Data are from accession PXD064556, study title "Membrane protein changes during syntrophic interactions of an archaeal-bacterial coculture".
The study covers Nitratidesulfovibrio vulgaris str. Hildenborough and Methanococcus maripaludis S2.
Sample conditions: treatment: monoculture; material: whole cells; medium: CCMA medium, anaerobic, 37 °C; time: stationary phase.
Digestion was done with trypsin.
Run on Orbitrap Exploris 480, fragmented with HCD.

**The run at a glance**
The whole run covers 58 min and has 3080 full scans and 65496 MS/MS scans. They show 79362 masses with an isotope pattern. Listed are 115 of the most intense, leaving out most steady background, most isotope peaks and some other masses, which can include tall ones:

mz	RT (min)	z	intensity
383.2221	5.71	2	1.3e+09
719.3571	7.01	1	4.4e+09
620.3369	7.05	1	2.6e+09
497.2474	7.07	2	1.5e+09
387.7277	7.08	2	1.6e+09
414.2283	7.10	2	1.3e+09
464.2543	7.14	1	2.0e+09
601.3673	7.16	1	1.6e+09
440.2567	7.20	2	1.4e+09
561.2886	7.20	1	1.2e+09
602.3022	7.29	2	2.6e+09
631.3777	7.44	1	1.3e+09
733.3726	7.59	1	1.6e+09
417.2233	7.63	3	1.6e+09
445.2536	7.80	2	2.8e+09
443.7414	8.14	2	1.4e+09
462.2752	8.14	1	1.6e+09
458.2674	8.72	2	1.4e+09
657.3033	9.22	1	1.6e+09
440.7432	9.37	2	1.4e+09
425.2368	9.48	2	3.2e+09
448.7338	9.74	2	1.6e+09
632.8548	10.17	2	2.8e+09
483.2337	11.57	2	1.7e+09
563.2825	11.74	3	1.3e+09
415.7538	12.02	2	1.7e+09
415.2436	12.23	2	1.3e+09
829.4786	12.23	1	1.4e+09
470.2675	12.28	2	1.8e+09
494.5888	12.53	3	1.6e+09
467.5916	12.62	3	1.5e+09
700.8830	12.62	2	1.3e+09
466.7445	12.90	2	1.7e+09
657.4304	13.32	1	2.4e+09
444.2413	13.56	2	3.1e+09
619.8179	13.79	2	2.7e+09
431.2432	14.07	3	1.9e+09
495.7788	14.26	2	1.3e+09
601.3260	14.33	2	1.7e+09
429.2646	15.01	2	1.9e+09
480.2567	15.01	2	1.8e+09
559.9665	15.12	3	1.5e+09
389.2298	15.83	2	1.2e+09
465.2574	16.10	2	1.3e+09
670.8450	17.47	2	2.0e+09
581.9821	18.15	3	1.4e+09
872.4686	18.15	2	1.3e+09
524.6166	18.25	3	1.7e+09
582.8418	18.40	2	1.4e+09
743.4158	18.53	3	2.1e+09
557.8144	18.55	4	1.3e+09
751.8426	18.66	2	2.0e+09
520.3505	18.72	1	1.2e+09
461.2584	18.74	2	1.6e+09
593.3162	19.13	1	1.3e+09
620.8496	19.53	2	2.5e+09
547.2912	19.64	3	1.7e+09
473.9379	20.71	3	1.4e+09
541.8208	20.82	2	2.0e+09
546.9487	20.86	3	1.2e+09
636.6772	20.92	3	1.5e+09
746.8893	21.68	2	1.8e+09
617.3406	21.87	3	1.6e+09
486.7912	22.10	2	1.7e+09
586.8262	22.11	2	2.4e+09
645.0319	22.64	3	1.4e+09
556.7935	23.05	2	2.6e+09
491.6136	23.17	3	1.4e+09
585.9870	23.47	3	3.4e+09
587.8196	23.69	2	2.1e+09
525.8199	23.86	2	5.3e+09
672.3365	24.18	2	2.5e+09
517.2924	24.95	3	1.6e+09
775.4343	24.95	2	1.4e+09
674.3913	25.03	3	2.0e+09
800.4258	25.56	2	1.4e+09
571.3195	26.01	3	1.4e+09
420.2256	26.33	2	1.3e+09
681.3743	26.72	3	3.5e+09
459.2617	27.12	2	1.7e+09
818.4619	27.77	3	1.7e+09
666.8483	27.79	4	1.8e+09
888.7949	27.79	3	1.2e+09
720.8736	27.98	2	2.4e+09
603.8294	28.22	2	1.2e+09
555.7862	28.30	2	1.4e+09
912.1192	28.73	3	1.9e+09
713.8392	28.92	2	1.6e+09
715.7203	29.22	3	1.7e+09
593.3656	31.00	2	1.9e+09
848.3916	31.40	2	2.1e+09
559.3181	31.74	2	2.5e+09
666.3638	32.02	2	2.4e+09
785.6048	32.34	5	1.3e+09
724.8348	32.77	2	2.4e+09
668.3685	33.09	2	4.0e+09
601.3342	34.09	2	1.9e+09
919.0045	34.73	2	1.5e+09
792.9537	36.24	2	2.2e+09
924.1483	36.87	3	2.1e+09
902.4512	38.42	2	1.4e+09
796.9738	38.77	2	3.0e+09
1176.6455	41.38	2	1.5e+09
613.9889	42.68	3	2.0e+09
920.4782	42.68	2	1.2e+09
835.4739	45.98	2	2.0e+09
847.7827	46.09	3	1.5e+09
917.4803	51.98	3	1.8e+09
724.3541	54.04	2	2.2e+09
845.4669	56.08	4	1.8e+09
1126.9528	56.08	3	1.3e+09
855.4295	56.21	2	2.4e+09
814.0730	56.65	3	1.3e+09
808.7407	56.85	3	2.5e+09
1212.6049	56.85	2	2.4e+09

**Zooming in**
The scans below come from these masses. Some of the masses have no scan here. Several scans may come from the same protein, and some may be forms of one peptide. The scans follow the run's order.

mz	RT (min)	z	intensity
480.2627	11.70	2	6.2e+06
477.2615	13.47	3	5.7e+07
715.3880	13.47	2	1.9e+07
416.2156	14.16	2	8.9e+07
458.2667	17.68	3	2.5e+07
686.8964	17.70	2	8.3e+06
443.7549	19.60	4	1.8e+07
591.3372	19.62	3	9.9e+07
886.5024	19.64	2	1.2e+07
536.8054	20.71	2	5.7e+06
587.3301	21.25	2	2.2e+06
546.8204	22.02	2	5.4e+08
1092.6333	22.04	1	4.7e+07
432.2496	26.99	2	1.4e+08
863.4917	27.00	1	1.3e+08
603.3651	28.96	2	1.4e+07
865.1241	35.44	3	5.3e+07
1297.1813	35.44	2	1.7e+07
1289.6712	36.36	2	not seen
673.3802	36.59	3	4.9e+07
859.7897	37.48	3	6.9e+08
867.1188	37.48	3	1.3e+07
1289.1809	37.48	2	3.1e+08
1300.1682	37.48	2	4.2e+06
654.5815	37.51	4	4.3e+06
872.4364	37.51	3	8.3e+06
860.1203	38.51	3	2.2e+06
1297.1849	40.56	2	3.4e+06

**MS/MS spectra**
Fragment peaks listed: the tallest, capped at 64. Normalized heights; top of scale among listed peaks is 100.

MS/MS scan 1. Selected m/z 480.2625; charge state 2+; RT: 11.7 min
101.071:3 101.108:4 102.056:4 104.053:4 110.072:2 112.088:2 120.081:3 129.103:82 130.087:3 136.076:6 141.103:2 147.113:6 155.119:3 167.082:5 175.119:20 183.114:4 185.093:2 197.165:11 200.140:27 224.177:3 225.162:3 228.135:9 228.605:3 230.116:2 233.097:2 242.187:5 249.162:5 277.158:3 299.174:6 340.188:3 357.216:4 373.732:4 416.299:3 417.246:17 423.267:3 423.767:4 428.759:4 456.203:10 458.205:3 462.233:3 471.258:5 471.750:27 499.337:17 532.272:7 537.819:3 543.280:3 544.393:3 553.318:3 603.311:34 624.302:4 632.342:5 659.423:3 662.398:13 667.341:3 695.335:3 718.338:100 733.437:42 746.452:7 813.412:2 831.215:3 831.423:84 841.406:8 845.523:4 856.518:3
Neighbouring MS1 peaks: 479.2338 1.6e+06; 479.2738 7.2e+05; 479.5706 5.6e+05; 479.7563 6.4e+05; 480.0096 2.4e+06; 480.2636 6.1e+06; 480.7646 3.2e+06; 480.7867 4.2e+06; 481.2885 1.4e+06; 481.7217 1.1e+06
Fragment annotation: y1 +R (175.119) | y3 +LE (417.246) | y4 +D (532.272) | y5 +A (603.311) | y6 +D (718.338) | y7 +L (831.423) | b2 +KL (242.187) | b3 +D (357.216) | b5 +AD (543.280) | y7-18 (813.412) | b2-18 (224.177) | b2-17 (225.162) | b3-17 (340.188) | a1 (101.108) | precursor-18^2 (471.258) | precursor-17^2 (471.750) | imm. E (102.056) | imm. R-17 (112.088)
Interpretation: KLDADLER [near certain]

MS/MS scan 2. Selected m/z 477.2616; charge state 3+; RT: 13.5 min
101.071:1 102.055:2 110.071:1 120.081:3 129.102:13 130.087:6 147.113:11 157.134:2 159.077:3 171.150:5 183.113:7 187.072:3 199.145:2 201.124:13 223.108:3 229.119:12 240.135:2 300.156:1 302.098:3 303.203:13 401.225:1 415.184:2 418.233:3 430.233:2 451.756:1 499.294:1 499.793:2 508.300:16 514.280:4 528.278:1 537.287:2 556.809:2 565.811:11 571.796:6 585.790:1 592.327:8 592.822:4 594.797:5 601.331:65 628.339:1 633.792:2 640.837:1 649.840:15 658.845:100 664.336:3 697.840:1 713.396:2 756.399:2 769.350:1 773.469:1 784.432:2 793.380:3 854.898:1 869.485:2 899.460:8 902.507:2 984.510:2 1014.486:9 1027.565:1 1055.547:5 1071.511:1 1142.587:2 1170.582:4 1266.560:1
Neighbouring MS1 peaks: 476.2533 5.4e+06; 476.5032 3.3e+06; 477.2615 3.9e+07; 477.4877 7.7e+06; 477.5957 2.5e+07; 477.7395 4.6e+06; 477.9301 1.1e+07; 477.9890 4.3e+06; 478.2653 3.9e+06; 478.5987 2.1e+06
Fragment annotation: y1 +K (147.113) | y3 +GV (303.203) | y4 +D (418.233) | y7 +RAK (773.469) | y8 +E (902.507) | y8^2 (451.756) | y9^2 +L (508.300) | y10^2 +D (565.811) | y11^2 +A (601.331) | y11^3 (401.225) | y12^2 +D (658.845) | b2 +LD (229.119) | b3 +A (300.156) | b4 +D (415.184) | y1-18 (129.102) | y1-17 (130.087) | y9-18^2 (499.294) | y10-18^2 (556.809) | y11-18^2 (592.327) | y11-17^2 (592.822) | y12-18^2 (649.840) | a2 (201.124) | DA-28 internal (159.077) | DA internal (187.072) | DAD internal (302.098) | imm. E (102.055)
Interpretation: LDADLERAKDGVK [near certain]

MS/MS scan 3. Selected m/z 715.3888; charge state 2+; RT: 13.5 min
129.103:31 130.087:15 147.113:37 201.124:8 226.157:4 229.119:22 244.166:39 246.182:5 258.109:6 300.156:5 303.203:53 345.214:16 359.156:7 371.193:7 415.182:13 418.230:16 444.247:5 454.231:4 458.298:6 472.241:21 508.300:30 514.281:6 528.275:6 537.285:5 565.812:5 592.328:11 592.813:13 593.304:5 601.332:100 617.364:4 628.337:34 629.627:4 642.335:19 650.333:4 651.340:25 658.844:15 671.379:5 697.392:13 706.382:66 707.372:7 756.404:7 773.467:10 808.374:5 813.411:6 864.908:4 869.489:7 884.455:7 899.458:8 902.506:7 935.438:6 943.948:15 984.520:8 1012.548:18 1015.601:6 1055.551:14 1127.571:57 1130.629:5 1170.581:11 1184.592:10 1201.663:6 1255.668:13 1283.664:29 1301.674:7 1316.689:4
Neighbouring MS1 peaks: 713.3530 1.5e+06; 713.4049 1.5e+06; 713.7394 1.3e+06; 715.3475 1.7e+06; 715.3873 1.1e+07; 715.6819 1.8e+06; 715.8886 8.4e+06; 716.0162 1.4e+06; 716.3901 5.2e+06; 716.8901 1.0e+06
Same neutral mass as scan 2, in a different charge state and at about the same time. Recurring here: that scan's y3, y4, y7, y8, y9^2, y10^2, y11^2 and y12^2.
Fragment annotation: y1 +K (147.113) | y2 +V (246.182) | y3 +G (303.203) | y4 +D (418.230) | y6 +AK (617.364) | y7 +R (773.467) | y8 +E (902.506) | y9 +L (1015.601) | y9^2 (508.300) | y10 +D (1130.629) | y10^2 (565.812) | y11 +A (1201.663) | y11^2 (601.332) | y12 +D (1316.689) | y12^2 (658.844) | b2 +LD (229.119) | b3 +A (300.156) | b4 +D (415.182) | b5 +L (528.275) | b7 +ER (813.411) | b8 +A (884.455) | b9 +K (1012.548) | b10 +D (1127.571) | b11 +G (1184.592) | b12 +V (1283.664) | b12^2 (642.335) | y1-18 (129.103) | y1-17 (130.087) | y11-18^2 (592.328) | y11-17^2 (592.813) | y12-17^2 (650.333) | a2 (201.124) | a12 (1255.668) | precursor-18^2 (706.382)
Interpretation: LDADLERAKDGVK [near certain]

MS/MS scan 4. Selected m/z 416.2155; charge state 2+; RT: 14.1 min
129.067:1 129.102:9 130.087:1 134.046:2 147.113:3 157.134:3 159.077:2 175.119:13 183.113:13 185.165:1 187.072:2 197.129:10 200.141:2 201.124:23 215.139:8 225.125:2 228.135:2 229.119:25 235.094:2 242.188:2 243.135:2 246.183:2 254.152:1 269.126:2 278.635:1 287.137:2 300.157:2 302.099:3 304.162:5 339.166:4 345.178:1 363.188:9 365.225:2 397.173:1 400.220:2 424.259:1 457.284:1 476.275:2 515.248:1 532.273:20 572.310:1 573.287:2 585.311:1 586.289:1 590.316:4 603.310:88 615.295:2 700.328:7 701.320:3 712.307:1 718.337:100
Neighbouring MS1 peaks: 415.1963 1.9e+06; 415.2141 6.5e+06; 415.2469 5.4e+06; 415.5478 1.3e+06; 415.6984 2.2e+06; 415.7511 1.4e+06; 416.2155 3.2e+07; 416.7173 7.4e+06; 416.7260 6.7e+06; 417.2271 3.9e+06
Relative to scan 1, the neutral mass is about 128.09 Da lighter. The peaks in common include scan 1's y1, y4, y5 and y6. Shifted by that mass: that scan's b3 to 229.119 (b2 here).
Fragment annotation: y1 +R (175.119) | y2 +E (304.162) | y4 +DL (532.273) | y5 +A (603.310) | y6 +D (718.337) | b2 +LD (229.119) | b3 +A (300.157) | y2-17 (287.137) | y3-17 (400.220) | y4-17 (515.248) | y5-17 (586.289) | y6-18 (700.328) | b4-18 (397.173) | a2 (201.124) | DA-28 internal (159.077) | DA internal (187.072) | LE-28 internal (215.139) | LE-18 internal (225.125) | LE internal (243.135) | DAD internal (302.099)
Interpretation: LDADLER [very likely]

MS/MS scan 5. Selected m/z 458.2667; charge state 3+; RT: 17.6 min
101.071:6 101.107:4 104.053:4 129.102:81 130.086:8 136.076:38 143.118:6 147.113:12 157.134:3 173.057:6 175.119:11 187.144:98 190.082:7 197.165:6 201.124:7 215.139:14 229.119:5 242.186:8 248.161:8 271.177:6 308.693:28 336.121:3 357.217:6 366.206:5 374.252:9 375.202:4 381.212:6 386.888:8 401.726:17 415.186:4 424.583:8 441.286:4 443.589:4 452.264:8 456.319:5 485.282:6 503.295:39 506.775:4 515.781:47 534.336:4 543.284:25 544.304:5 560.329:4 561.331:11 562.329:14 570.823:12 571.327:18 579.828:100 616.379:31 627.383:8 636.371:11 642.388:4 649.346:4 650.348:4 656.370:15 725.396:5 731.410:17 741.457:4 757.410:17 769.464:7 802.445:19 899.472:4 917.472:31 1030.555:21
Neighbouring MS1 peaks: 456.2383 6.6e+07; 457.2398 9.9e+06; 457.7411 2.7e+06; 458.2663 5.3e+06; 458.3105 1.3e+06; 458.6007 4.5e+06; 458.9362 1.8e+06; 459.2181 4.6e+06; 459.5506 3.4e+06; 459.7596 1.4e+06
Fragment annotation: y1 +K (147.113) | y3 +RA (374.252) | y4 +E (503.295) | y5 +L (616.379) | y5^2 (308.693) | y6 +D (731.410) | y6^2 (366.206) | y7 +A (802.445) | y7^2 (401.726) | y8 +D (917.472) | y9 +L (1030.555) | y9^2 (515.781) | y10^2 +K (579.828) | y10^3 (386.888) | y11^2 +L (636.371) | y11^3 (424.583) | b2 +TL (215.139) | b4 +KL (456.319) | b6 +DA (642.388) | b7 +D (757.410) | y1-18 (129.102) | y1-17 (130.086) | y2-17 (201.124) | y4-18 (485.282) | y9-18^2 (506.775) | y10-18^2 (570.823) | a2 (187.144) | precursor-18^3 (452.264) | LD internal (229.119) | LK internal (242.186) | LDAD internal (415.186) | imm. K (101.107)
Interpretation: TLKLDADLERAK [near certain]

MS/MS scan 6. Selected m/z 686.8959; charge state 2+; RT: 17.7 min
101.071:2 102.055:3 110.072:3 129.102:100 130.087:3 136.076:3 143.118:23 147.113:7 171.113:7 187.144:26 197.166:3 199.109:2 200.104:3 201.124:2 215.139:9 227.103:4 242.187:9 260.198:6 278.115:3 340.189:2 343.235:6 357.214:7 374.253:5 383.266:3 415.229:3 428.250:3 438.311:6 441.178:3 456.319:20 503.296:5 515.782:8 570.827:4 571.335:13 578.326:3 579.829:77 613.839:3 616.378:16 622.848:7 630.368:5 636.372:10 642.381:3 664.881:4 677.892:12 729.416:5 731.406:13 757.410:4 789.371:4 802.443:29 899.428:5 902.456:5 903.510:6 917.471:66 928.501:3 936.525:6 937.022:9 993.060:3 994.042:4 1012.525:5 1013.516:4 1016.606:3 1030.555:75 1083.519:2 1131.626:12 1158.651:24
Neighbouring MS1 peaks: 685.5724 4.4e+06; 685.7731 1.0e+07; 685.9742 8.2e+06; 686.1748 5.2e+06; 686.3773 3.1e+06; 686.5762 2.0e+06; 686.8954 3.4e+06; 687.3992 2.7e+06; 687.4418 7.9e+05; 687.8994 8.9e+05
Same neutral mass as scan 5, in a different charge state and at about the same time. Recurring here: scan 5's y5, y6, y7, y8, y9, y9^2, y10^2 and y11^2.
Fragment annotation: y1 +K (147.113) | y3 +RA (374.253) | y4 +E (503.296) | y5 +L (616.378) | y6 +D (731.406) | y7 +A (802.443) | y8 +D (917.471) | y9 +L (1030.555) | y9^2 (515.782) | y10 +K (1158.651) | y10^2 (579.829) | y11^2 +L (636.372) | b2 +TL (215.139) | b3 +K (343.235) | b4 +L (456.319) | b6 +DA (642.381) | b7 +D (757.410) | b10^2 +LER (578.326) | b11^2 +A (613.839) | y1-18 (129.102) | y1-17 (130.087) | y2-17 (201.124) | y10-18^2 (570.827) | b4-18 (438.311) | a2 (187.144) | a7 (729.416) | precursor-18^2 (677.892) | LK internal (242.187) | KLD internal (357.214) | KLDA internal (428.250) | imm. E (102.055)
Interpretation: TLKLDADLERAK [near certain]

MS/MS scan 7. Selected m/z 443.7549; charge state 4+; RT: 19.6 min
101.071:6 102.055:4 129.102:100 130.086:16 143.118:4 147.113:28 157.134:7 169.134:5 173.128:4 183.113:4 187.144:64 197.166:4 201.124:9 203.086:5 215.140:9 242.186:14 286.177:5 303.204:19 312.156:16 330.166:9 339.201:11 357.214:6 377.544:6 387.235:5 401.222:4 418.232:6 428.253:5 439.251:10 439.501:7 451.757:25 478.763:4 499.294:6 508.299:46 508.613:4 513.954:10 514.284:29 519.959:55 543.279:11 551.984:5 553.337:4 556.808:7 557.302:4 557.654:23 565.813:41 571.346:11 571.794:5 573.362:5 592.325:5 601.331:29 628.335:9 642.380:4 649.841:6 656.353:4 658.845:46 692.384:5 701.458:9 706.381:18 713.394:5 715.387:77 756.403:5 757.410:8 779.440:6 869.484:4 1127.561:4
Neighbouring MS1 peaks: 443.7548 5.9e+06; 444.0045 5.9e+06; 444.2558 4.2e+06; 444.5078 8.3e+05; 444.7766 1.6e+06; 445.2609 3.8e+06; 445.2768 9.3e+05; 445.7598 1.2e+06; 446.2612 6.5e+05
Relative to scan 3, this peptide measures about 342.23 Da heavier. Shared peaks include that scan's y1, y3, y4, y9^2, y10^2, y11^2 and y12^2. Moved by the same mass: that scan's b2 to 571.346 (b5 here), b3 to 642.380 (b6 here), b4 to 757.410 (b7 here).
Fragment annotation: y1 +K (147.113) | y3 +GV (303.204) | y4 +D (418.232) | y7^2 +RAK (387.235) | y8^2 +E (451.757) | y9^2 +L (508.299) | y9^3 (339.201) | y10^2 +D (565.813) | y10^3 (377.544) | y11^2 +A (601.331) | y11^3 (401.222) | y12^2 +D (658.845) | y13^2 +L (715.387) | y14^2 +K (779.440) | y14^3 (519.959) | y15^3 +L (557.654) | b2 +TL (215.140) | b5 +KLD (571.346) | b5^2 (286.177) | b6 +A (642.380) | b7 +D (757.410) | y1-18 (129.102) | y1-17 (130.086) | y9-18^2 (499.294) | y10-18^2 (556.808) | y10-17^2 (557.302) | y11-18^2 (592.325) | y12-18^2 (649.841) | y13-18^2 (706.381) | b5-18 (553.337) | a2 (187.144) | precursor-18^4 (439.251) | precursor-17^4 (439.501) | LK internal (242.186) | KLD internal (357.214) | KLDA internal (428.253) | imm. E (102.055)
Interpretation: TLKLDADLERAKDGVK [near certain]

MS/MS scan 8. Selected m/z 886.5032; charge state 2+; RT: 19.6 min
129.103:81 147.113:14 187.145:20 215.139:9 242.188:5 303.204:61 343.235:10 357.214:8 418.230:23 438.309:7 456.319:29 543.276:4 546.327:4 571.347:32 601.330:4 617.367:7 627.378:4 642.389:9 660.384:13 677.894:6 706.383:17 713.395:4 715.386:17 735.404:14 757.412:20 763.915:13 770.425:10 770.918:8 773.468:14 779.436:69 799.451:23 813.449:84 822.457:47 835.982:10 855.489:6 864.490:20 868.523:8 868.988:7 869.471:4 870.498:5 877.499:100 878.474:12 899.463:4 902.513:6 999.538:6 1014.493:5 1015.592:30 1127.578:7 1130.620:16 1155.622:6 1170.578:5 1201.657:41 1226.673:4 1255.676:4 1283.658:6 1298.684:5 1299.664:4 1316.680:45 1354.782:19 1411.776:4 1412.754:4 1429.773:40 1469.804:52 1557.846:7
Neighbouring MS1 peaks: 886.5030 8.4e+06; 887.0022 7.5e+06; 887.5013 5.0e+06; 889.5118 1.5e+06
Same neutral mass as scan 7, at another charge and at about the same time. Shared peaks include that scan's b6, b7, y1, y3, y4, y11^2, y13^2 and y14^2.
Fragment annotation: y1 +K (147.113) | y3 +GV (303.204) | y4 +D (418.230) | y5 +K (546.327) | y6 +A (617.367) | y7 +R (773.468) | y8 +E (902.513) | y9 +L (1015.592) | y10 +D (1130.620) | y11 +A (1201.657) | y11^2 (601.330) | y12 +D (1316.680) | y13 +L (1429.773) | y13^2 (715.386) | y14 +K (1557.846) | y14^2 (779.436) | y15^2 +L (835.982) | b2 +TL (215.139) | b3 +K (343.235) | b4 +L (456.319) | b5 +D (571.347) | b6 +A (642.389) | b7 +D (757.412) | b8 +L (870.498) | b9 +E (999.538) | b11 +RA (1226.673) | b12 +K (1354.782) | b12^2 (677.894) | b13 +D (1469.804) | b13^2 (735.404) | b14^2 +G (763.915) | b15^2 +V (813.449) | y1-18 (129.103) | y12-18 (1298.684) | y12-17 (1299.664) | y13-18 (1411.776) | y13-17 (1412.754) | y13-18^2 (706.383) | y14-18^2 (770.425) | y14-17^2 (770.918) | b4-18 (438.309) | a2 (187.145) | precursor-18^2 (877.499) | LK internal (242.188) | KLD internal (357.214)
Interpretation: TLKLDADLERAKDGVK [near certain]

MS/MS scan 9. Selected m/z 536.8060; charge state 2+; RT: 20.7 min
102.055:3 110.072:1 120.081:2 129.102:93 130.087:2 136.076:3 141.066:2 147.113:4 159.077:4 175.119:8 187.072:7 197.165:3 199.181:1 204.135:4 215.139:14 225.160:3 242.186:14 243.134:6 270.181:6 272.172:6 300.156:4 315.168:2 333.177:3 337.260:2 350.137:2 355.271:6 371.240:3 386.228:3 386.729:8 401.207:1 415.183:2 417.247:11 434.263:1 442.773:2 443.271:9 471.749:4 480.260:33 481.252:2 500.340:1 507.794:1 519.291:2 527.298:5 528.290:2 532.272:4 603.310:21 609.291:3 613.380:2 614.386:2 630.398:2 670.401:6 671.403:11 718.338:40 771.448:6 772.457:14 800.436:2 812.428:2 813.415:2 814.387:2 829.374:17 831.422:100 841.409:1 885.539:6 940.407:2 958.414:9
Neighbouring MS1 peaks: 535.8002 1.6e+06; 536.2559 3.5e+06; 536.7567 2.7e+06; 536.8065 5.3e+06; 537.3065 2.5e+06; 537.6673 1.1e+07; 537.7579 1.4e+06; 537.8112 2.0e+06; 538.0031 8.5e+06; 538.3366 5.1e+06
Compared with scan 1, the neutral mass is about 113.09 Da heavier. Shared peaks include scan 1's y1, y3, y4, y5, y6 and y7. Moved by the same mass: scan 1's b2 to 355.271 (b3 here).
Fragment annotation: y1 +R (175.119) | y3 +LE (417.247) | y4 +D (532.272) | y5 +A (603.310) | y6 +D (718.338) | y7 +L (831.422) | y8^2 +K (480.260) | b2 +LK (242.186) | b3 +L (355.271) | y7-18 (813.415) | y8-17^2 (471.749) | b2-17 (225.160) | b3-18 (337.260) | precursor-17^2 (528.290) | DA-28 internal (159.077) | DA internal (187.072) | LE-28 internal (215.139) | LE internal (243.134) | LDA internal (300.156) | LDAD internal (415.183) | imm. E (102.055)
Interpretation: LKLDADLER [near certain]

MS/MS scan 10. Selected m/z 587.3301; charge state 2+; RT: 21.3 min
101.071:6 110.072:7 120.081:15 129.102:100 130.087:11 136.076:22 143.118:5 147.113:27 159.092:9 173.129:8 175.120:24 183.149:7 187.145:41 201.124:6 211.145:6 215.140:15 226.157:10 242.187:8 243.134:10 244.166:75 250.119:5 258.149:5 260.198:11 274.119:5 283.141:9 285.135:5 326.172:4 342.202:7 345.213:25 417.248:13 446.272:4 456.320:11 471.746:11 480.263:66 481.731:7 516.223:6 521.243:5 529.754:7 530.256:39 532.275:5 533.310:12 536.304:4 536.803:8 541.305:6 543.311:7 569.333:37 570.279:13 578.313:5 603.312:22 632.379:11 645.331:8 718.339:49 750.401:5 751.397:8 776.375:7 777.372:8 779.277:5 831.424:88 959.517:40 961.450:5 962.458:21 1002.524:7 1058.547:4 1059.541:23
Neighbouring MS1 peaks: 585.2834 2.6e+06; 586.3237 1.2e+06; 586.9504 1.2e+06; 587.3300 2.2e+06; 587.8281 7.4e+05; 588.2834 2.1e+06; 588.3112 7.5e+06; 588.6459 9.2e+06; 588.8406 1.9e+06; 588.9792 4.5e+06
Relative to scan 9, this peptide measures about 101.05 Da heavier. Recurring here: that scan's y1, y3, y4, y5, y6, y7 and y8^2. Moved by the same mass: that scan's b3 to 456.320 (b4 here).
Fragment annotation: y1 +R (175.120) | y3 +LE (417.248) | y4 +D (532.275) | y5 +A (603.312) | y6 +D (718.339) | y7 +L (831.424) | y8 +K (959.517) | y8^2 (480.263) | y9^2 +L (536.803) | b2 +TL (215.140) | b4 +KL (456.320) | y8-17^2 (471.746) | a2 (187.145)
Interpretation: TLKLDADLER [near certain]

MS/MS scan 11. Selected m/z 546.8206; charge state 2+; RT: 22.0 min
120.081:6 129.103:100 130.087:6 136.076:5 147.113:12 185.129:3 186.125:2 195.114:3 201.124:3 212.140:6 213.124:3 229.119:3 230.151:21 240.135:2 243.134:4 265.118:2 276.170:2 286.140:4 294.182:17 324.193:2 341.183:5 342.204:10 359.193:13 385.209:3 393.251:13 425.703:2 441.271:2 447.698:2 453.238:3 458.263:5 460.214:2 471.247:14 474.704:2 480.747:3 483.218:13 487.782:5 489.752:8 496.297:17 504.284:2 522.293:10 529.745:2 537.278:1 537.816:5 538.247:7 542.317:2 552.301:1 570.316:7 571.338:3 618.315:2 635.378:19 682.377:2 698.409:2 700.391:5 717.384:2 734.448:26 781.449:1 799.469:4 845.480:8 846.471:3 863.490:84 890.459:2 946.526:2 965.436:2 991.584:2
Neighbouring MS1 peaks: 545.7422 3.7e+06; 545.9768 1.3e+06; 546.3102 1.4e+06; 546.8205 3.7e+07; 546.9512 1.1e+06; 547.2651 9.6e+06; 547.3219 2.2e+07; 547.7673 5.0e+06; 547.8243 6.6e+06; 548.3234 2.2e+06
Fragment annotation: y1 +K (147.113) | y2 +F (294.182) | y3 +V (393.251) | y4 +E (522.293) | y5 +L (635.378) | y6 +V (734.448) | y7 +E (863.490) | y8 +K (991.584) | y8^2 (496.297) | b2 +TK (230.151) | b3 +E (359.193) | b4 +V (458.263) | b6 +LE (700.391) | b8 +VF (946.526) | y1-18 (129.103) | y1-17 (130.087) | y2-18 (276.170) | y4-18 (504.284) | y7-18 (845.480) | y7-17 (846.471) | y8-17^2 (487.782) | b2-18 (212.140) | b2-17 (213.124) | b3-18 (341.183) | b6-18 (682.377) | b7-18 (781.449) | precursor-18^2 (537.816) | EV-28 internal (201.124) | EV internal (229.119) | LE internal (243.134) | EVL-18 internal (324.193) | EVL internal (342.204) | VLEV internal (441.271) | EVLE internal (471.247) | imm. F (120.081)
Interpretation: TKEVLEVFK [near certain]

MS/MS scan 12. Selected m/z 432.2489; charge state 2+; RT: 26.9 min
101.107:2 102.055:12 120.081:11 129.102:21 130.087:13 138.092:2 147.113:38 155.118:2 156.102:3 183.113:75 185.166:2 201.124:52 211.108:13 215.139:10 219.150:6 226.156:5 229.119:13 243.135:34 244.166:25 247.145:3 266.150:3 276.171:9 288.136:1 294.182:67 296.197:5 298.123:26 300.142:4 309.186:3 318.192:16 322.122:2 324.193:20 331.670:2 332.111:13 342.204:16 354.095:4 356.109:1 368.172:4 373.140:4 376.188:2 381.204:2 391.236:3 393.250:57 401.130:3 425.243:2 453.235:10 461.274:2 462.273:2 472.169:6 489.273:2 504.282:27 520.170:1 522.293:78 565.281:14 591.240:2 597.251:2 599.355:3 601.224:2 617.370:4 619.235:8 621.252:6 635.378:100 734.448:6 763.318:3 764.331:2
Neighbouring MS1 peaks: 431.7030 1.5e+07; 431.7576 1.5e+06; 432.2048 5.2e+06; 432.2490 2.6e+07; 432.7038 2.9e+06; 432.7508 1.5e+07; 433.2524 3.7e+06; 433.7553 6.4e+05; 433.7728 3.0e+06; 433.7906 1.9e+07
Compared with scan 11, the neutral mass is about 229.14 Da lighter. The peaks in common include that scan's y1, y2, y3, y4, y5 and y6. Shifted by that mass: that scan's b4 to 229.119 (b2 here).
Fragment annotation: y1 +K (147.113) | y2 +F (294.182) | y3 +V (393.250) | y4 +E (522.293) | y5 +L (635.378) | y5^2 (318.192) | y6 +V (734.448) | b2 +EV (229.119) | b3 +L (342.204) | y1-18 (129.102) | y1-17 (130.087) | y2-18 (276.171) | y4-18 (504.282) | y5-18 (617.370) | y5-18^2 (309.186) | b2-18 (211.108) | b3-18 (324.193) | b4-18 (453.235) | a1 (102.055) | a2 (201.124) | LE-28 internal (215.139) | VF-28 internal (219.150) | LE internal (243.135) | VF internal (247.145) | EVF internal (376.188) | LEVF internal (489.273) | imm. K (101.107) | imm. F (120.081)
Interpretation: EVLEVFK [near certain]

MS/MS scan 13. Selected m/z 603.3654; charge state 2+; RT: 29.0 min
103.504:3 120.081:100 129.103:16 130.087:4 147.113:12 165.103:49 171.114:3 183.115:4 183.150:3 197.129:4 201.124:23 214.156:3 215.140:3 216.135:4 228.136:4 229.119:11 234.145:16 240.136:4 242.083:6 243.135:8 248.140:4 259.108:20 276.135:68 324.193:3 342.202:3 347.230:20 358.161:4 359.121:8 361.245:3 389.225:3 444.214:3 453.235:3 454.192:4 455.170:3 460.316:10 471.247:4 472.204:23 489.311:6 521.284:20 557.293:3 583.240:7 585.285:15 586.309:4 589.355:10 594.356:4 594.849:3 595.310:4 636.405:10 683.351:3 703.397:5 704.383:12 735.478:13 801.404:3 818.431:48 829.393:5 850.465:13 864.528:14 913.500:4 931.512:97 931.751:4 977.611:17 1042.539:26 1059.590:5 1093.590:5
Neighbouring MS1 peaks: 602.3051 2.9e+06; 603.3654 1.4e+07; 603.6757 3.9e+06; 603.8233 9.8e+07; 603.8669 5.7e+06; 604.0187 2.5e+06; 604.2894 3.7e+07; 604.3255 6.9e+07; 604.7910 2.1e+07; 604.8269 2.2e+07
Relative to scan 12, the neutral mass is about 342.23 Da heavier. The peaks in common include scan 12's b2, b3 and y1. Shifted by that mass, divided by the ion's charge: that scan's y2 to 636.405 (y5 here), y3 to 735.478 (y6 here), y4 to 864.528 (y7 here), y5 to 977.611 (y8 here), y5^2 to 489.311 (y8^2 here).
Fragment annotation: y1 +K (147.113) | y3 +TL (361.245) | y5 +FK (636.405) | y6 +V (735.478) | y7 +E (864.528) | y8 +L (977.611) | y8^2 (489.311) | b2 +EV (229.119) | b3 +L (342.202) | b4 +E (471.247) | b9 (1059.590) | y1-18 (129.103) | y1-17 (130.087) | b3-18 (324.193) | b4-18 (453.235) | a2 (201.124) | precursor-18^2 (594.356) | precursor-17^2 (594.849) | imm. F (120.081)
Interpretation: EVLEVFKTLK [near certain]
Probable co-eluting peptide: FQINDEILSK/2 at m/z 603.82, with y2 (234.145) | b2 (276.135) | y3 (347.230) | y4 (460.316) | y5 (589.355) | y6 (704.383) | y7 (818.431) | y8 (931.512)

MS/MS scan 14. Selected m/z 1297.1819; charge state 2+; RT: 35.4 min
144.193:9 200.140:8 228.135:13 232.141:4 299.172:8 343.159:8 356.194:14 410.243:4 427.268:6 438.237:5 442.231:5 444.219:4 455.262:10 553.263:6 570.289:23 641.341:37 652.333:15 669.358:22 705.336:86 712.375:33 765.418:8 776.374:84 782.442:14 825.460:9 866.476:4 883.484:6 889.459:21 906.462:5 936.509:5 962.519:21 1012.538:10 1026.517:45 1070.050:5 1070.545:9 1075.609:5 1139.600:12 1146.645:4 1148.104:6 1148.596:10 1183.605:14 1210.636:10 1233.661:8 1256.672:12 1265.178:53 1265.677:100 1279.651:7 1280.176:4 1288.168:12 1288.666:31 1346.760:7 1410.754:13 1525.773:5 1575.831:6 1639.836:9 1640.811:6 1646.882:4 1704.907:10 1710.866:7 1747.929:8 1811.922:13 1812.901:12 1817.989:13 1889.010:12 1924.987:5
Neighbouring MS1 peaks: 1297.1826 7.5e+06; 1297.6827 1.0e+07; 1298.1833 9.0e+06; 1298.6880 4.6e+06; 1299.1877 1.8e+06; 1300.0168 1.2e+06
Fragment annotation: y2 +GR (232.141) | y7 (705.336) | y8 +A (776.374) | y9 +I (889.459) | y10 +H (1026.517) | y11 +I (1139.600) | y12 +A (1210.636) | y14 +LS (1410.754) | y15 +D (1525.773) | y16 +N (1639.836) | y17 +A (1710.866) | y18 +T (1811.922) | y18^2 (906.462) | y19 +I (1924.987) | y20^2 +V (1012.538) | y21^2 +D (1070.050) | y23^2 +GV (1148.104) | b2 +NL (228.135) | b3 +A (299.172) | b4 +G (356.194) | b5 +V (455.262) | b6 +D (570.289) | b7 +V (669.358) | b8 +I (782.442) | b9 +T (883.484) | b12 +AND (1183.605) | b17 (1704.907) | b18 +I (1817.989) | b19 +A (1889.010) | y7-64 (641.341) | y8-64 (712.375) | y9-64 (825.460) | y10-64 (962.519) | y11-64 (1075.609) | y12-64 (1146.645) | y14-64 (1346.760) | y16-64 (1575.831) | b5-17 (438.237) | b6-17 (553.263) | b7-17 (652.333) | b8-17 (765.418) | b10-18 (936.509) | b13-17 (1279.651) | a2 (200.140) | a5 (427.268) | precursor-64^2 (1265.178) | precursor-18^2 (1288.168) | precursor-17^2 (1288.666) | NDL internal (343.159) | y21^2 M+1 (1070.545) | y23^2 M+1 (1148.596) | precursor-64^2 M+1 (1265.677)
Interpretation: NLAGVDVITANDLSAIHIAPGTM[Oxidation]AGR [near certain]

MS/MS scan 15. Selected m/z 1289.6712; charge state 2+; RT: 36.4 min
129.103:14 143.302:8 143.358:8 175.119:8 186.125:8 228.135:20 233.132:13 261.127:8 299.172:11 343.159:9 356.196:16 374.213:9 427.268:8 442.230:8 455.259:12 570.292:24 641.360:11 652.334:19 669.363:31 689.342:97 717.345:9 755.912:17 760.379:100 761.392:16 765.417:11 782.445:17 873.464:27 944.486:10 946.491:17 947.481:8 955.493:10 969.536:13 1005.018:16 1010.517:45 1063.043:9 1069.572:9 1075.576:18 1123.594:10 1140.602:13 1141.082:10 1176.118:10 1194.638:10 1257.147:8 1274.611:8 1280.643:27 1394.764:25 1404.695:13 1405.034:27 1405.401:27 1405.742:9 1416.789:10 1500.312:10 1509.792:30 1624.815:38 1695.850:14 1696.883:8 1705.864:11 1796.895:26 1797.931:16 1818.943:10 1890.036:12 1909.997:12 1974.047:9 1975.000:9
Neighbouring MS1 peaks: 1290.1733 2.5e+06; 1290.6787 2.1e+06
Against scan 14, this peptide measures about 15.02 Da lighter. Shared peaks include scan 14's b2, b3, b4, b5, b6, b7 and b8. Shifted by that mass, divided by the ion's charge: that scan's y16 to 1624.815, y17 to 1695.850, y18 to 1796.895, y19 to 1909.997, y20^2 to 1005.018.
Fragment annotation: y1 +R (175.119) | y7 (689.342) | y8 +A (760.379) | y9 +I (873.464) | y10 +H (1010.517) | y11 +I (1123.594) | y12 +A (1194.638) | y14 +LS (1394.764) | y15 +D (1509.792) | y16 +N[Deamidated] (1624.815) | y17 +A (1695.850) | y18 +T (1796.895) | y19 +I (1909.997) | y19^2 (955.493) | y20^2 +V (1005.018) | y23^2 +GVD (1140.602) | y24^2 +A (1176.118) | b2 +NL (228.135) | b3 +A (299.172) | b4 +G (356.196) | b5 +V (455.259) | b6 +D (570.292) | b7 +V (669.363) | b8 +I (782.445) | b11 +TAN[Deamidated] (1069.572) | b17 (1705.864) | b18 +I (1818.943) | y19-18^2 (946.491) | b7-17 (652.334) | b8-17 (765.417) | a5 (427.268) | a7 (641.360) | precursor-18^2 (1280.643)
Interpretation: NLAGVDVITAN[Deamidated]DLSAIHIAPGTMAGR [near certain]

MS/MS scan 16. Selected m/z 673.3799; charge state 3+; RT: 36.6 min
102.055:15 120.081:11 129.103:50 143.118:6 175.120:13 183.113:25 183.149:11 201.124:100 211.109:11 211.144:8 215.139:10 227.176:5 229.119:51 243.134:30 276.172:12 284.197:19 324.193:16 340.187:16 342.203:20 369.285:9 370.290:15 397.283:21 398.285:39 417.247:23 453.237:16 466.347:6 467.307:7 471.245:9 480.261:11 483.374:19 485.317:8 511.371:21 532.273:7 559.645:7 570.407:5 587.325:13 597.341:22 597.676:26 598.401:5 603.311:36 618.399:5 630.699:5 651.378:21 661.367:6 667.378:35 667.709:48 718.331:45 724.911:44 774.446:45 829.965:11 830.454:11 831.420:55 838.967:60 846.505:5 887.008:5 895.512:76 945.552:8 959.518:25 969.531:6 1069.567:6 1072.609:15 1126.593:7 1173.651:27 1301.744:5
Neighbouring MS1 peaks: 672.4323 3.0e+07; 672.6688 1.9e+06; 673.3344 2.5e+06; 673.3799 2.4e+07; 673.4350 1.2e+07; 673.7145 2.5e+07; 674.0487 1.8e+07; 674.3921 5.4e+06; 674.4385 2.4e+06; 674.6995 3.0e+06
Compared with scan 13, this peptide measures about 812.40 Da heavier. Shared peaks include that scan's b2, b3 and b4. Moved by the same mass, divided by the ion's charge: that scan's y1 to 959.518 (y8 here), y3 to 1173.651 (y10 here), y8^2 to 895.512 (y15^2 here).
Fragment annotation: y1 +R (175.120) | y3 +LE (417.247) | y4 +D (532.273) | y5 +A (603.311) | y6 +D (718.331) | y7 +L (831.420) | y8 +K (959.518) | y8^2 (480.261) | y9 +L (1072.609) | y10 +T (1173.651) | y10^2 (587.325) | y11 +K (1301.744) | y11^2 (651.378) | y12^2 +F (724.911) | y13^2 +V (774.446) | y14^2 +E (838.967) | y14^3 (559.645) | y15^2 +L (895.512) | y15^3 (597.341) | b2 +EV (229.119) | b3 +L (342.203) | b4 +E (471.245) | y14-18^2 (829.965) | y14-17^2 (830.454) | b2-18 (211.109) | b3-18 (324.193) | b4-18 (453.237) | a1 (102.055) | a2 (201.124) | precursor-18^3 (667.378) | precursor-17^3 (667.709) | TL internal (215.139) | LE internal (243.134) | FK internal (276.172) | imm. F (120.081) | y15^3 M+1 (597.676)
Interpretation: EVLEVFKTLKLDADLER [near certain]

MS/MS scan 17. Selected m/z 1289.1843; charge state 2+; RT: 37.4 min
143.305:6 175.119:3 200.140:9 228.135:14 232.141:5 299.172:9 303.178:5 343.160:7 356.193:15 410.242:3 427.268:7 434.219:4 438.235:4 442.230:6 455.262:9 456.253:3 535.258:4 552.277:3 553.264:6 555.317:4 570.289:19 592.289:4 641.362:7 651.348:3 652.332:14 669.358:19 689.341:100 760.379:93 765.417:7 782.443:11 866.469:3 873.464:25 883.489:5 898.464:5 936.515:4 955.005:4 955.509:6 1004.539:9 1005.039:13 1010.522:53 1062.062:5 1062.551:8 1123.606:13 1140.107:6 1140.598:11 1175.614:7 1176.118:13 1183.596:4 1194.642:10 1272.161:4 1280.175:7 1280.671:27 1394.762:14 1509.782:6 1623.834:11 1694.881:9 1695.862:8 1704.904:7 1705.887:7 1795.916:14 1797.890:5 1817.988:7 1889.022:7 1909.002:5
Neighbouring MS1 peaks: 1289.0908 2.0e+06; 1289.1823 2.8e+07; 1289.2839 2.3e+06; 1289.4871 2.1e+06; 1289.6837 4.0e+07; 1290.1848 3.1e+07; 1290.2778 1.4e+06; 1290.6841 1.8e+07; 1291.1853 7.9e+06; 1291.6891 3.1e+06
Compared with scan 15, the neutral mass is about 0.97 Da lighter. Recurring here: that scan's y7, y8, y9, y10, y11, y12, y14 and y15. Shifted by that mass: that scan's b17 to 1704.904, b18 to 1817.988, y16 to 1623.834, y17 to 1694.881, y18 to 1795.916.
Fragment annotation: y1 +R (175.119) | y2 +G (232.141) | y3 +A (303.178) | y4 +M (434.219) | y6 +GT (592.289) | y7 +P (689.341) | y8 +A (760.379) | y9 +I (873.464) | y10 +H (1010.522) | y11 +I (1123.606) | y12 +A (1194.642) | y14 +LS (1394.762) | y15 +D (1509.782) | y16 +N (1623.834) | y17 +A (1694.881) | y18 +T (1795.916) | y18^2 (898.464) | y19 +I (1909.002) | y19^2 (955.005) | y20^2 +V (1004.539) | y21^2 +D (1062.062) | y23^2 +GV (1140.107) | y24^2 +A (1175.614) | b2 +NL (228.135) | b3 +A (299.172) | b4 +G (356.193) | b5 +V (455.262) | b6 +D (570.289) | b7 +V (669.358) | b8 +I (782.443) | b9 +T (883.489) | b12 +AND (1183.596) | b17 (1704.904) | b18 +I (1817.988) | b19 +A (1889.022) | b5-17 (438.235) | b6-18 (552.277) | b6-17 (553.264) | b7-18 (651.348) | b7-17 (652.332) | b8-17 (765.417) | b9-17 (866.469) | b10-18 (936.515) | a2 (200.140) | a5 (427.268) | a7 (641.362) | precursor-18^2 (1280.175) | precursor-17^2 (1280.671) | NDL internal (343.160) | y19^2 M+1 (955.509) | y20^2 M+1 (1005.039) | y24^2 M+1 (1176.118)
Interpretation: NLAGVDVITANDLSAIHIAPGTMAGR [near certain]

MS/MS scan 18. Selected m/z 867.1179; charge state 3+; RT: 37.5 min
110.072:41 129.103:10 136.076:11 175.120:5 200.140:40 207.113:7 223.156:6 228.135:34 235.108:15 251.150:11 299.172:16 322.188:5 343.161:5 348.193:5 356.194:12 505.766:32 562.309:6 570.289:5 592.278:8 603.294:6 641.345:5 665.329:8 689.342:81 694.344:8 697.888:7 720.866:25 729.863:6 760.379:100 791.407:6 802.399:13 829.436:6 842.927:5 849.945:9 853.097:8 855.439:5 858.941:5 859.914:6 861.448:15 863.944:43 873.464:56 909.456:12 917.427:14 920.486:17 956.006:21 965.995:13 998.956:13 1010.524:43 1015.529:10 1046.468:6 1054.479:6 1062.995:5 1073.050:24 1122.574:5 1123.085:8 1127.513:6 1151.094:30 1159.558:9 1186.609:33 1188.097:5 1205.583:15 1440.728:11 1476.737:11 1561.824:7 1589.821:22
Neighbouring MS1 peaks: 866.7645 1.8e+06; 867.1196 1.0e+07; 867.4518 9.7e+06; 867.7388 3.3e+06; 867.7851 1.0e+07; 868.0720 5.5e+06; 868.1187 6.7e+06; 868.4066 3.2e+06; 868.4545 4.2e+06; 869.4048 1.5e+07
Compared with scan 17, this peptide measures about 21.98 Da heavier. The peaks in common include scan 17's b3, b4, b6, y1, y7, y8, y9 and y10. Moved by the same mass, divided by the ion's charge: scan 17's b12 to 1205.583, y18^2 to 909.456, y19^2 to 965.995, y20^2 to 1015.529, y21^2 to 1073.050.
Fragment annotation: y1 +R (175.120) | y7 (689.342) | y8 +A (760.379) | y9 +I (873.464) | y10 +H (1010.524) | y10^2 (505.766) | y11^2 +I (562.309) | y13^2 +SA (641.345) | y14^2 +L (697.888) | y18^2 (909.456) | y19^2 +I (965.995) | y20^2 +V (1015.529) | y21^2 +D (1073.050) | y22^2 +V (1122.574) | y23^2 +G (1151.094) | y24^2 +A (1186.609) | y24^3 (791.407) | b2 +NL (228.135) | b3 +A (299.172) | b4 +G (356.194) | b6 +VD (570.289) | b12 (1205.583) | b15 +LSA (1476.737) | b16 +I (1589.821) | b17^2 +H (863.944) | b18^2 +I (920.486) | b19^2 +A (956.006) | a2 (200.140) | a16 (1561.824) | precursor-17^3 (861.448) | IH-28 internal (223.156) | IH internal (251.150) | AIH internal (322.188) | AGVD internal (343.161) | imm. H (110.072) | y22^2 M+1 (1123.085)
Interpretation: NLAGVDVITANDLSAIHIAPGTMAGR and a sodium ion in place of a proton (+21.982 Da), position not fixed by the fragments [very likely]

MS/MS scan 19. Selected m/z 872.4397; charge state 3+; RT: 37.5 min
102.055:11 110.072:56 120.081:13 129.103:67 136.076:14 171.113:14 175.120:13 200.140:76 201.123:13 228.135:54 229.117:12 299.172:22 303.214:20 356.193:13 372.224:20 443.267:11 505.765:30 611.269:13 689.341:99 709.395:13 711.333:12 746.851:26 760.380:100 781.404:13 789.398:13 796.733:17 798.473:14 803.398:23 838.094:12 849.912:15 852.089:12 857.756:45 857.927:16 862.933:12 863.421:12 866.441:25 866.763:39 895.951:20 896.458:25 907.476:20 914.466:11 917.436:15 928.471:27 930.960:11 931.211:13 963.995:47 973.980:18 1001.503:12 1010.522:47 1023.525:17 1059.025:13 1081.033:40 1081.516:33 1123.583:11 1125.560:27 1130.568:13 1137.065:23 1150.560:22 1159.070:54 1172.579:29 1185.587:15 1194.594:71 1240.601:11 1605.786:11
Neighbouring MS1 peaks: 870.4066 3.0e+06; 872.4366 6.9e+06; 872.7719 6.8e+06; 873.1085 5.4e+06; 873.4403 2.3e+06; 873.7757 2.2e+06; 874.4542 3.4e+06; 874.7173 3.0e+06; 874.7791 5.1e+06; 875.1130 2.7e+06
Fragment annotation: y1 +R (175.120) | y7 (689.341) | y8 +A (760.380) | y10 +HI (1010.522) | y10^2 (505.765) | y18^2 (917.436) | y19^2 +I (973.980) | y20^2 +V (1023.525) | y21^2 +D (1081.033) | y22^2 +V (1130.568) | y23^2 +G (1159.070) | y24^2 +A (1194.594) | y24^3 (796.733) | b2 +NL (228.135) | b3 +A (299.172) | b4 +G (356.193) | b16 (1605.786) | b18^2 +HI (928.471) | b19^2 +A (963.995) | y23-17^2 (1150.560) | y24-18^2 (1185.587) | b17-18^2 (862.933) | b17-17^2 (863.421) | a2 (200.140) | precursor-18^3 (866.441) | precursor-17^3 (866.763) | LS internal (201.123) | imm. H (110.072)
Interpretation: NLAGVDVITANDLSAIHIAPGTMAGR, carrying a potassium ion in place of a proton (+37.956 Da) at an undetermined site [toss-up]

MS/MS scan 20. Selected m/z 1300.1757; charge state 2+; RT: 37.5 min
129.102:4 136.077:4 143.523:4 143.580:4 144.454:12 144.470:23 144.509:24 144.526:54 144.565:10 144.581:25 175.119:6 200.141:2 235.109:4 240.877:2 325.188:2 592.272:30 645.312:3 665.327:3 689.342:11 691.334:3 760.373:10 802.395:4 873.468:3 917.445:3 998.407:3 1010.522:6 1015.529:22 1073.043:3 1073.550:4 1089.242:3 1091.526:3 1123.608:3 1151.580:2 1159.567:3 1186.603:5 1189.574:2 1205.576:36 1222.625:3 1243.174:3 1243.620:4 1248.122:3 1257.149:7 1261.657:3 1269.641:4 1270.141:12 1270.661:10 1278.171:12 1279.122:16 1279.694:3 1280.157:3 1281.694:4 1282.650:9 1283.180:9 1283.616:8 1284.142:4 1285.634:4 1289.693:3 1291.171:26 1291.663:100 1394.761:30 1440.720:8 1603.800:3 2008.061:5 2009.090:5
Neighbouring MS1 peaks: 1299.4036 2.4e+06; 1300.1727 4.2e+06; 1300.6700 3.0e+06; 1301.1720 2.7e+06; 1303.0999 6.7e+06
The same neutral mass as scan 18, at another charge and at about the same time. A modification may sit on another residue here, which would move the fragments between the two sites. Shared peaks include that scan's b12, y1, y7, y8, y9, y10, y21^2 and y24^2.
Fragment annotation: y1 +R (175.119) | y7 (689.342) | y8 +A (760.373) | y9 +I (873.468) | y10 +H (1010.522) | y11 +I (1123.608) | y14 +LSA (1394.761) | y21^2 (1073.043) | y24^2 +AGV (1186.603) | b6 (592.272) | b7 +V (691.334) | b12 (1205.576) | b20 (2008.061) | a2 (200.141) | precursor-18^2 (1291.171) | precursor-17^2 (1291.663) | y21^2 M+1 (1073.550)
Interpretation: NLAGVDVITANDLSAIHIAPGTMAGR + a sodium ion in place of a proton (+21.982 Da) (site open) [very likely]

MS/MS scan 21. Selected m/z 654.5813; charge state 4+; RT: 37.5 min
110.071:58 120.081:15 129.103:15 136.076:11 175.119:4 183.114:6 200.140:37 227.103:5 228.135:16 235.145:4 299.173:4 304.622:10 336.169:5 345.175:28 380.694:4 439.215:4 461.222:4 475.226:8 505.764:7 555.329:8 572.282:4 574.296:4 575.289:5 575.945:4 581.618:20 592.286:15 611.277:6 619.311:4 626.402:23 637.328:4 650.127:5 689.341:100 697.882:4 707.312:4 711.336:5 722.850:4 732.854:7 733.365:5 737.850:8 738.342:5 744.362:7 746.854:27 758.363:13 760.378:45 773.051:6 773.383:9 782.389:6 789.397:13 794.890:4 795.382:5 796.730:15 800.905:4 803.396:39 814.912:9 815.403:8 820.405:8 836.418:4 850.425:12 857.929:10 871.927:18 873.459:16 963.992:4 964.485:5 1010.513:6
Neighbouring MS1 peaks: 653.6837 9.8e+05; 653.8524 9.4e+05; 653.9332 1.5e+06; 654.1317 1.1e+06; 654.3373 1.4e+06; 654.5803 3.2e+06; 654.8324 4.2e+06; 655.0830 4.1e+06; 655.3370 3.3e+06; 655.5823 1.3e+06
Fragment annotation: y1 +R (175.119) | y6 (592.286) | y7 +P (689.341) | y7^2 (345.175) | y8 +A (760.378) | y8^2 (380.694) | y9 +I (873.459) | y10 +H (1010.513) | y10^2 (505.764) | y14^2 (697.882) | y23^3 (773.051) | y24^3 +A (796.730) | b2 +NL (228.135) | b3 +A (299.173) | b7 (707.312) | b8 +I (820.405) | b17^2 (871.927) | b19^2 +IA (963.992) | y7-18^2 (336.169) | a2 (200.140) | imm. H (110.071) | y23^3 M+1 (773.383) | b19^2 M+1 (964.485)
Interpretation: NLAGVDVITANDLSAIHIAPGTMAGR plus a potassium ion in place of a proton (+37.956 Da), site not determined [toss-up]

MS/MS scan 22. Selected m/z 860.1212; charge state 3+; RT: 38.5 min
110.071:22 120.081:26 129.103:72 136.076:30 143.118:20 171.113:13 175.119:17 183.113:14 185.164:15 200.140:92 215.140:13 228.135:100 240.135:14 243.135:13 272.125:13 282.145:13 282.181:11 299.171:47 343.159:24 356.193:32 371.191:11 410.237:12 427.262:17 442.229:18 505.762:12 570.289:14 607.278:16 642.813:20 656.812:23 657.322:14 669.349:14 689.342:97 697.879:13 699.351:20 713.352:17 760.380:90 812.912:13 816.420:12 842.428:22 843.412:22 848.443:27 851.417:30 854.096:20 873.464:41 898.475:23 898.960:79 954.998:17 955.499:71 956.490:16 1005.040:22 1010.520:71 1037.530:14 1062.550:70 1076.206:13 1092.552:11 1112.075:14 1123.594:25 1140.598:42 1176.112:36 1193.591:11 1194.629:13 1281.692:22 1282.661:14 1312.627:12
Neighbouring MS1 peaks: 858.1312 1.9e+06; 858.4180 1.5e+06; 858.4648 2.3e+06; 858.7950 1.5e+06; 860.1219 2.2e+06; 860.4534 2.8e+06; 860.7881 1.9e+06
Same neutral mass as scan 15, in a different charge state, but 2 min later. The peaks in common include scan 15's y9, y10, y11, y12, y19^2, y20^2, y23^2 and y24^2.
Fragment annotation: y1 +R (175.119) | y7 (689.342) | y8 +A (760.380) | y9 +I (873.464) | y10 +H (1010.520) | y10^2 (505.762) | y11 +I (1123.594) | y12 +A (1194.629) | y13 +S (1281.692) | y14^2 +L (697.879) | y16^2 +N[Deamidated]D (812.912) | y17^2 +A (848.443) | y18^2 +T (898.960) | y19^2 +I (955.499) | y20^2 +V (1005.040) | y21^2 +D (1062.550) | y22^2 +V (1112.075) | y23^2 +G (1140.598) | y24^2 +A (1176.112) | b2 +NL (228.135) | b3 +A (299.171) | b4 +G (356.193) | b6 +VD (570.289) | b7 +V (669.349) | b3-17 (282.145) | b25-18^2 (1193.591) | a2 (200.140) | precursor-18^3 (854.096) | IT internal (215.140) | GVD internal (272.125) | IAP internal (282.181) | GVDV internal (371.191) | imm. H (110.071)
Interpretation: NLAGVDVITAN[Deamidated]DLSAIHIAPGTMAGR [very likely]

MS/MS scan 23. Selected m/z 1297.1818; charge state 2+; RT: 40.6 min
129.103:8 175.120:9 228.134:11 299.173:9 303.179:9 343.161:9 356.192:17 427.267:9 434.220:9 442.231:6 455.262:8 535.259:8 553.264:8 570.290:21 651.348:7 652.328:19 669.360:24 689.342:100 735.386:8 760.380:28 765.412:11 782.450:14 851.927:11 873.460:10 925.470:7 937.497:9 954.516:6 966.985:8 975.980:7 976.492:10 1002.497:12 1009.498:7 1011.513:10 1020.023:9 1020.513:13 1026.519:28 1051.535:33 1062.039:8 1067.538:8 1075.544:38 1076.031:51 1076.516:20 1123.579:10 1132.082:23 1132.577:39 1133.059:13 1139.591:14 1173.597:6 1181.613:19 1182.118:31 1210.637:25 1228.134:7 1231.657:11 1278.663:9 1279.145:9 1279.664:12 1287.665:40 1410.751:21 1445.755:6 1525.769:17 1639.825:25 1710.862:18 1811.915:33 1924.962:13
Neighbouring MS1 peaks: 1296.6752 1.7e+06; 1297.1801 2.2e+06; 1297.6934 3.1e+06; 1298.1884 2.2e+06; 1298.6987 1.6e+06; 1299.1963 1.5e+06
The same precursor as scan 14, but 5 min later. A modification may sit on another residue here, which would move the fragments between the two sites. Recurring here: scan 14's y11, y12, y14, y15, y16, y17, y18 and y19.
Fragment annotation: y1 +R (175.120) | y3 +AG (303.179) | y4 +M (434.220) | y5 +T (535.259) | y7 +PG (689.342) | y8 +A (760.380) | y9 +I (873.460) | y10 +H[Oxidation] (1026.519) | y11 +I (1139.591) | y12 +A (1210.637) | y14 +LS (1410.751) | y15 +D (1525.769) | y16 +N (1639.825) | y17 +A (1710.862) | y18 +T (1811.915) | y19 +I (1924.962) | b2 +NL (228.134) | b3 +A (299.173) | b4 +G (356.192) | b5 +V (455.262) | b6 +D (570.290) | b7 +V (669.360) | b8 +I (782.450) | b10 +TA (954.516) | b24^2 (1181.613) | y10-17 (1009.498) | y25-17^2 (1231.657) | b6-17 (553.264) | b7-18 (651.348) | b7-17 (652.328) | b8-17 (765.412) | b10-17 (937.497) | b11-17 (1051.535) | b13-18 (1278.663) | b13-17 (1279.664) | a5 (427.267) | NDL internal (343.161) | b24^2 M+1 (1182.118)
Interpretation: NLAGVDVITANDLSAIH[Oxidation]IAPGTMAGR [near certain]

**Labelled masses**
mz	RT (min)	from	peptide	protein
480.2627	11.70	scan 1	KLDADLER	rpl4
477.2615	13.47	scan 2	LDADLERAKDGVK	rpl4
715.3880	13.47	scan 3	LDADLERAKDGVK	rpl4
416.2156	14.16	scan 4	LDADLER	rpl4
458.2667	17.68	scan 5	TLKLDADLERAK	rpl4
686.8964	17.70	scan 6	TLKLDADLERAK	rpl4
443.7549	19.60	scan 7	TLKLDADLERAKDGVK	rpl4
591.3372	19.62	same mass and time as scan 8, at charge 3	TLKLDADLERAKDGVK	rpl4
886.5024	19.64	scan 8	TLKLDADLERAKDGVK	rpl4
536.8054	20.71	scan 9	LKLDADLER	rpl4
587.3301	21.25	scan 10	TLKLDADLER	rpl4
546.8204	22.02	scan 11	TKEVLEVFK	rpl4
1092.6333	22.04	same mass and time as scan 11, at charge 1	TKEVLEVFK	rpl4
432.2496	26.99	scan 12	EVLEVFK	rpl4
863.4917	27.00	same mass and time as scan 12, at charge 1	EVLEVFK	rpl4
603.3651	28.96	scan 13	EVLEVFKTLK	rpl4
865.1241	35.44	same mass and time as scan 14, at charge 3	NLAGVDVITANDLSAIHIAPGTM[Oxidation]AGR	rpl4
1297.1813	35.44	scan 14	NLAGVDVITANDLSAIHIAPGTM[Oxidation]AGR	rpl4
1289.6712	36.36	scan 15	NLAGVDVITAN[Deamidated]DLSAIHIAPGTMAGR	rpl4
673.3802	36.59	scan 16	EVLEVFKTLKLDADLER	rpl4
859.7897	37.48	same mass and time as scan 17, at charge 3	NLAGVDVITANDLSAIHIAPGTMAGR	rpl4
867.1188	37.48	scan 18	NLAGVDVITANDLSAIHIAPGTMAGR with a sodium ion in place of a proton (+21.982 Da); the site is not settled	rpl4
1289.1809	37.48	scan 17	NLAGVDVITANDLSAIHIAPGTMAGR	rpl4
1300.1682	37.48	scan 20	NLAGVDVITANDLSAIHIAPGTMAGR and a sodium ion in place of a proton (+21.982 Da), position not fixed by the fragments	rpl4
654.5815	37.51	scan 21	NLAGVDVITANDLSAIHIAPGTMAGR + a potassium ion in place of a proton (+37.956 Da) (site open) (only a guess)	rpl4, if the peptide is right
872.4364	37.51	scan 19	NLAGVDVITANDLSAIHIAPGTMAGR, carrying a potassium ion in place of a proton (+37.956 Da) at an undetermined site (only a guess)	rpl4, if the peptide is right
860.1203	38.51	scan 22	NLAGVDVITAN[Deamidated]DLSAIHIAPGTMAGR	rpl4
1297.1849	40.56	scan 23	NLAGVDVITANDLSAIH[Oxidation]IAPGTMAGR	rpl4

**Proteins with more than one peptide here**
- Scans 1, 2, 3, 4, 5, 6, 7, 8, 9, 10, 11, 12, 13, 14, 15, 16, 17, 18, 20, 22 and 23: 12 peptides of Large ribosomal subunit protein uL4 (rpl4, P60846). These scans cover residues 152-176 and 211-236 of its 252 residues. Scans 19 and 21 may belong here too.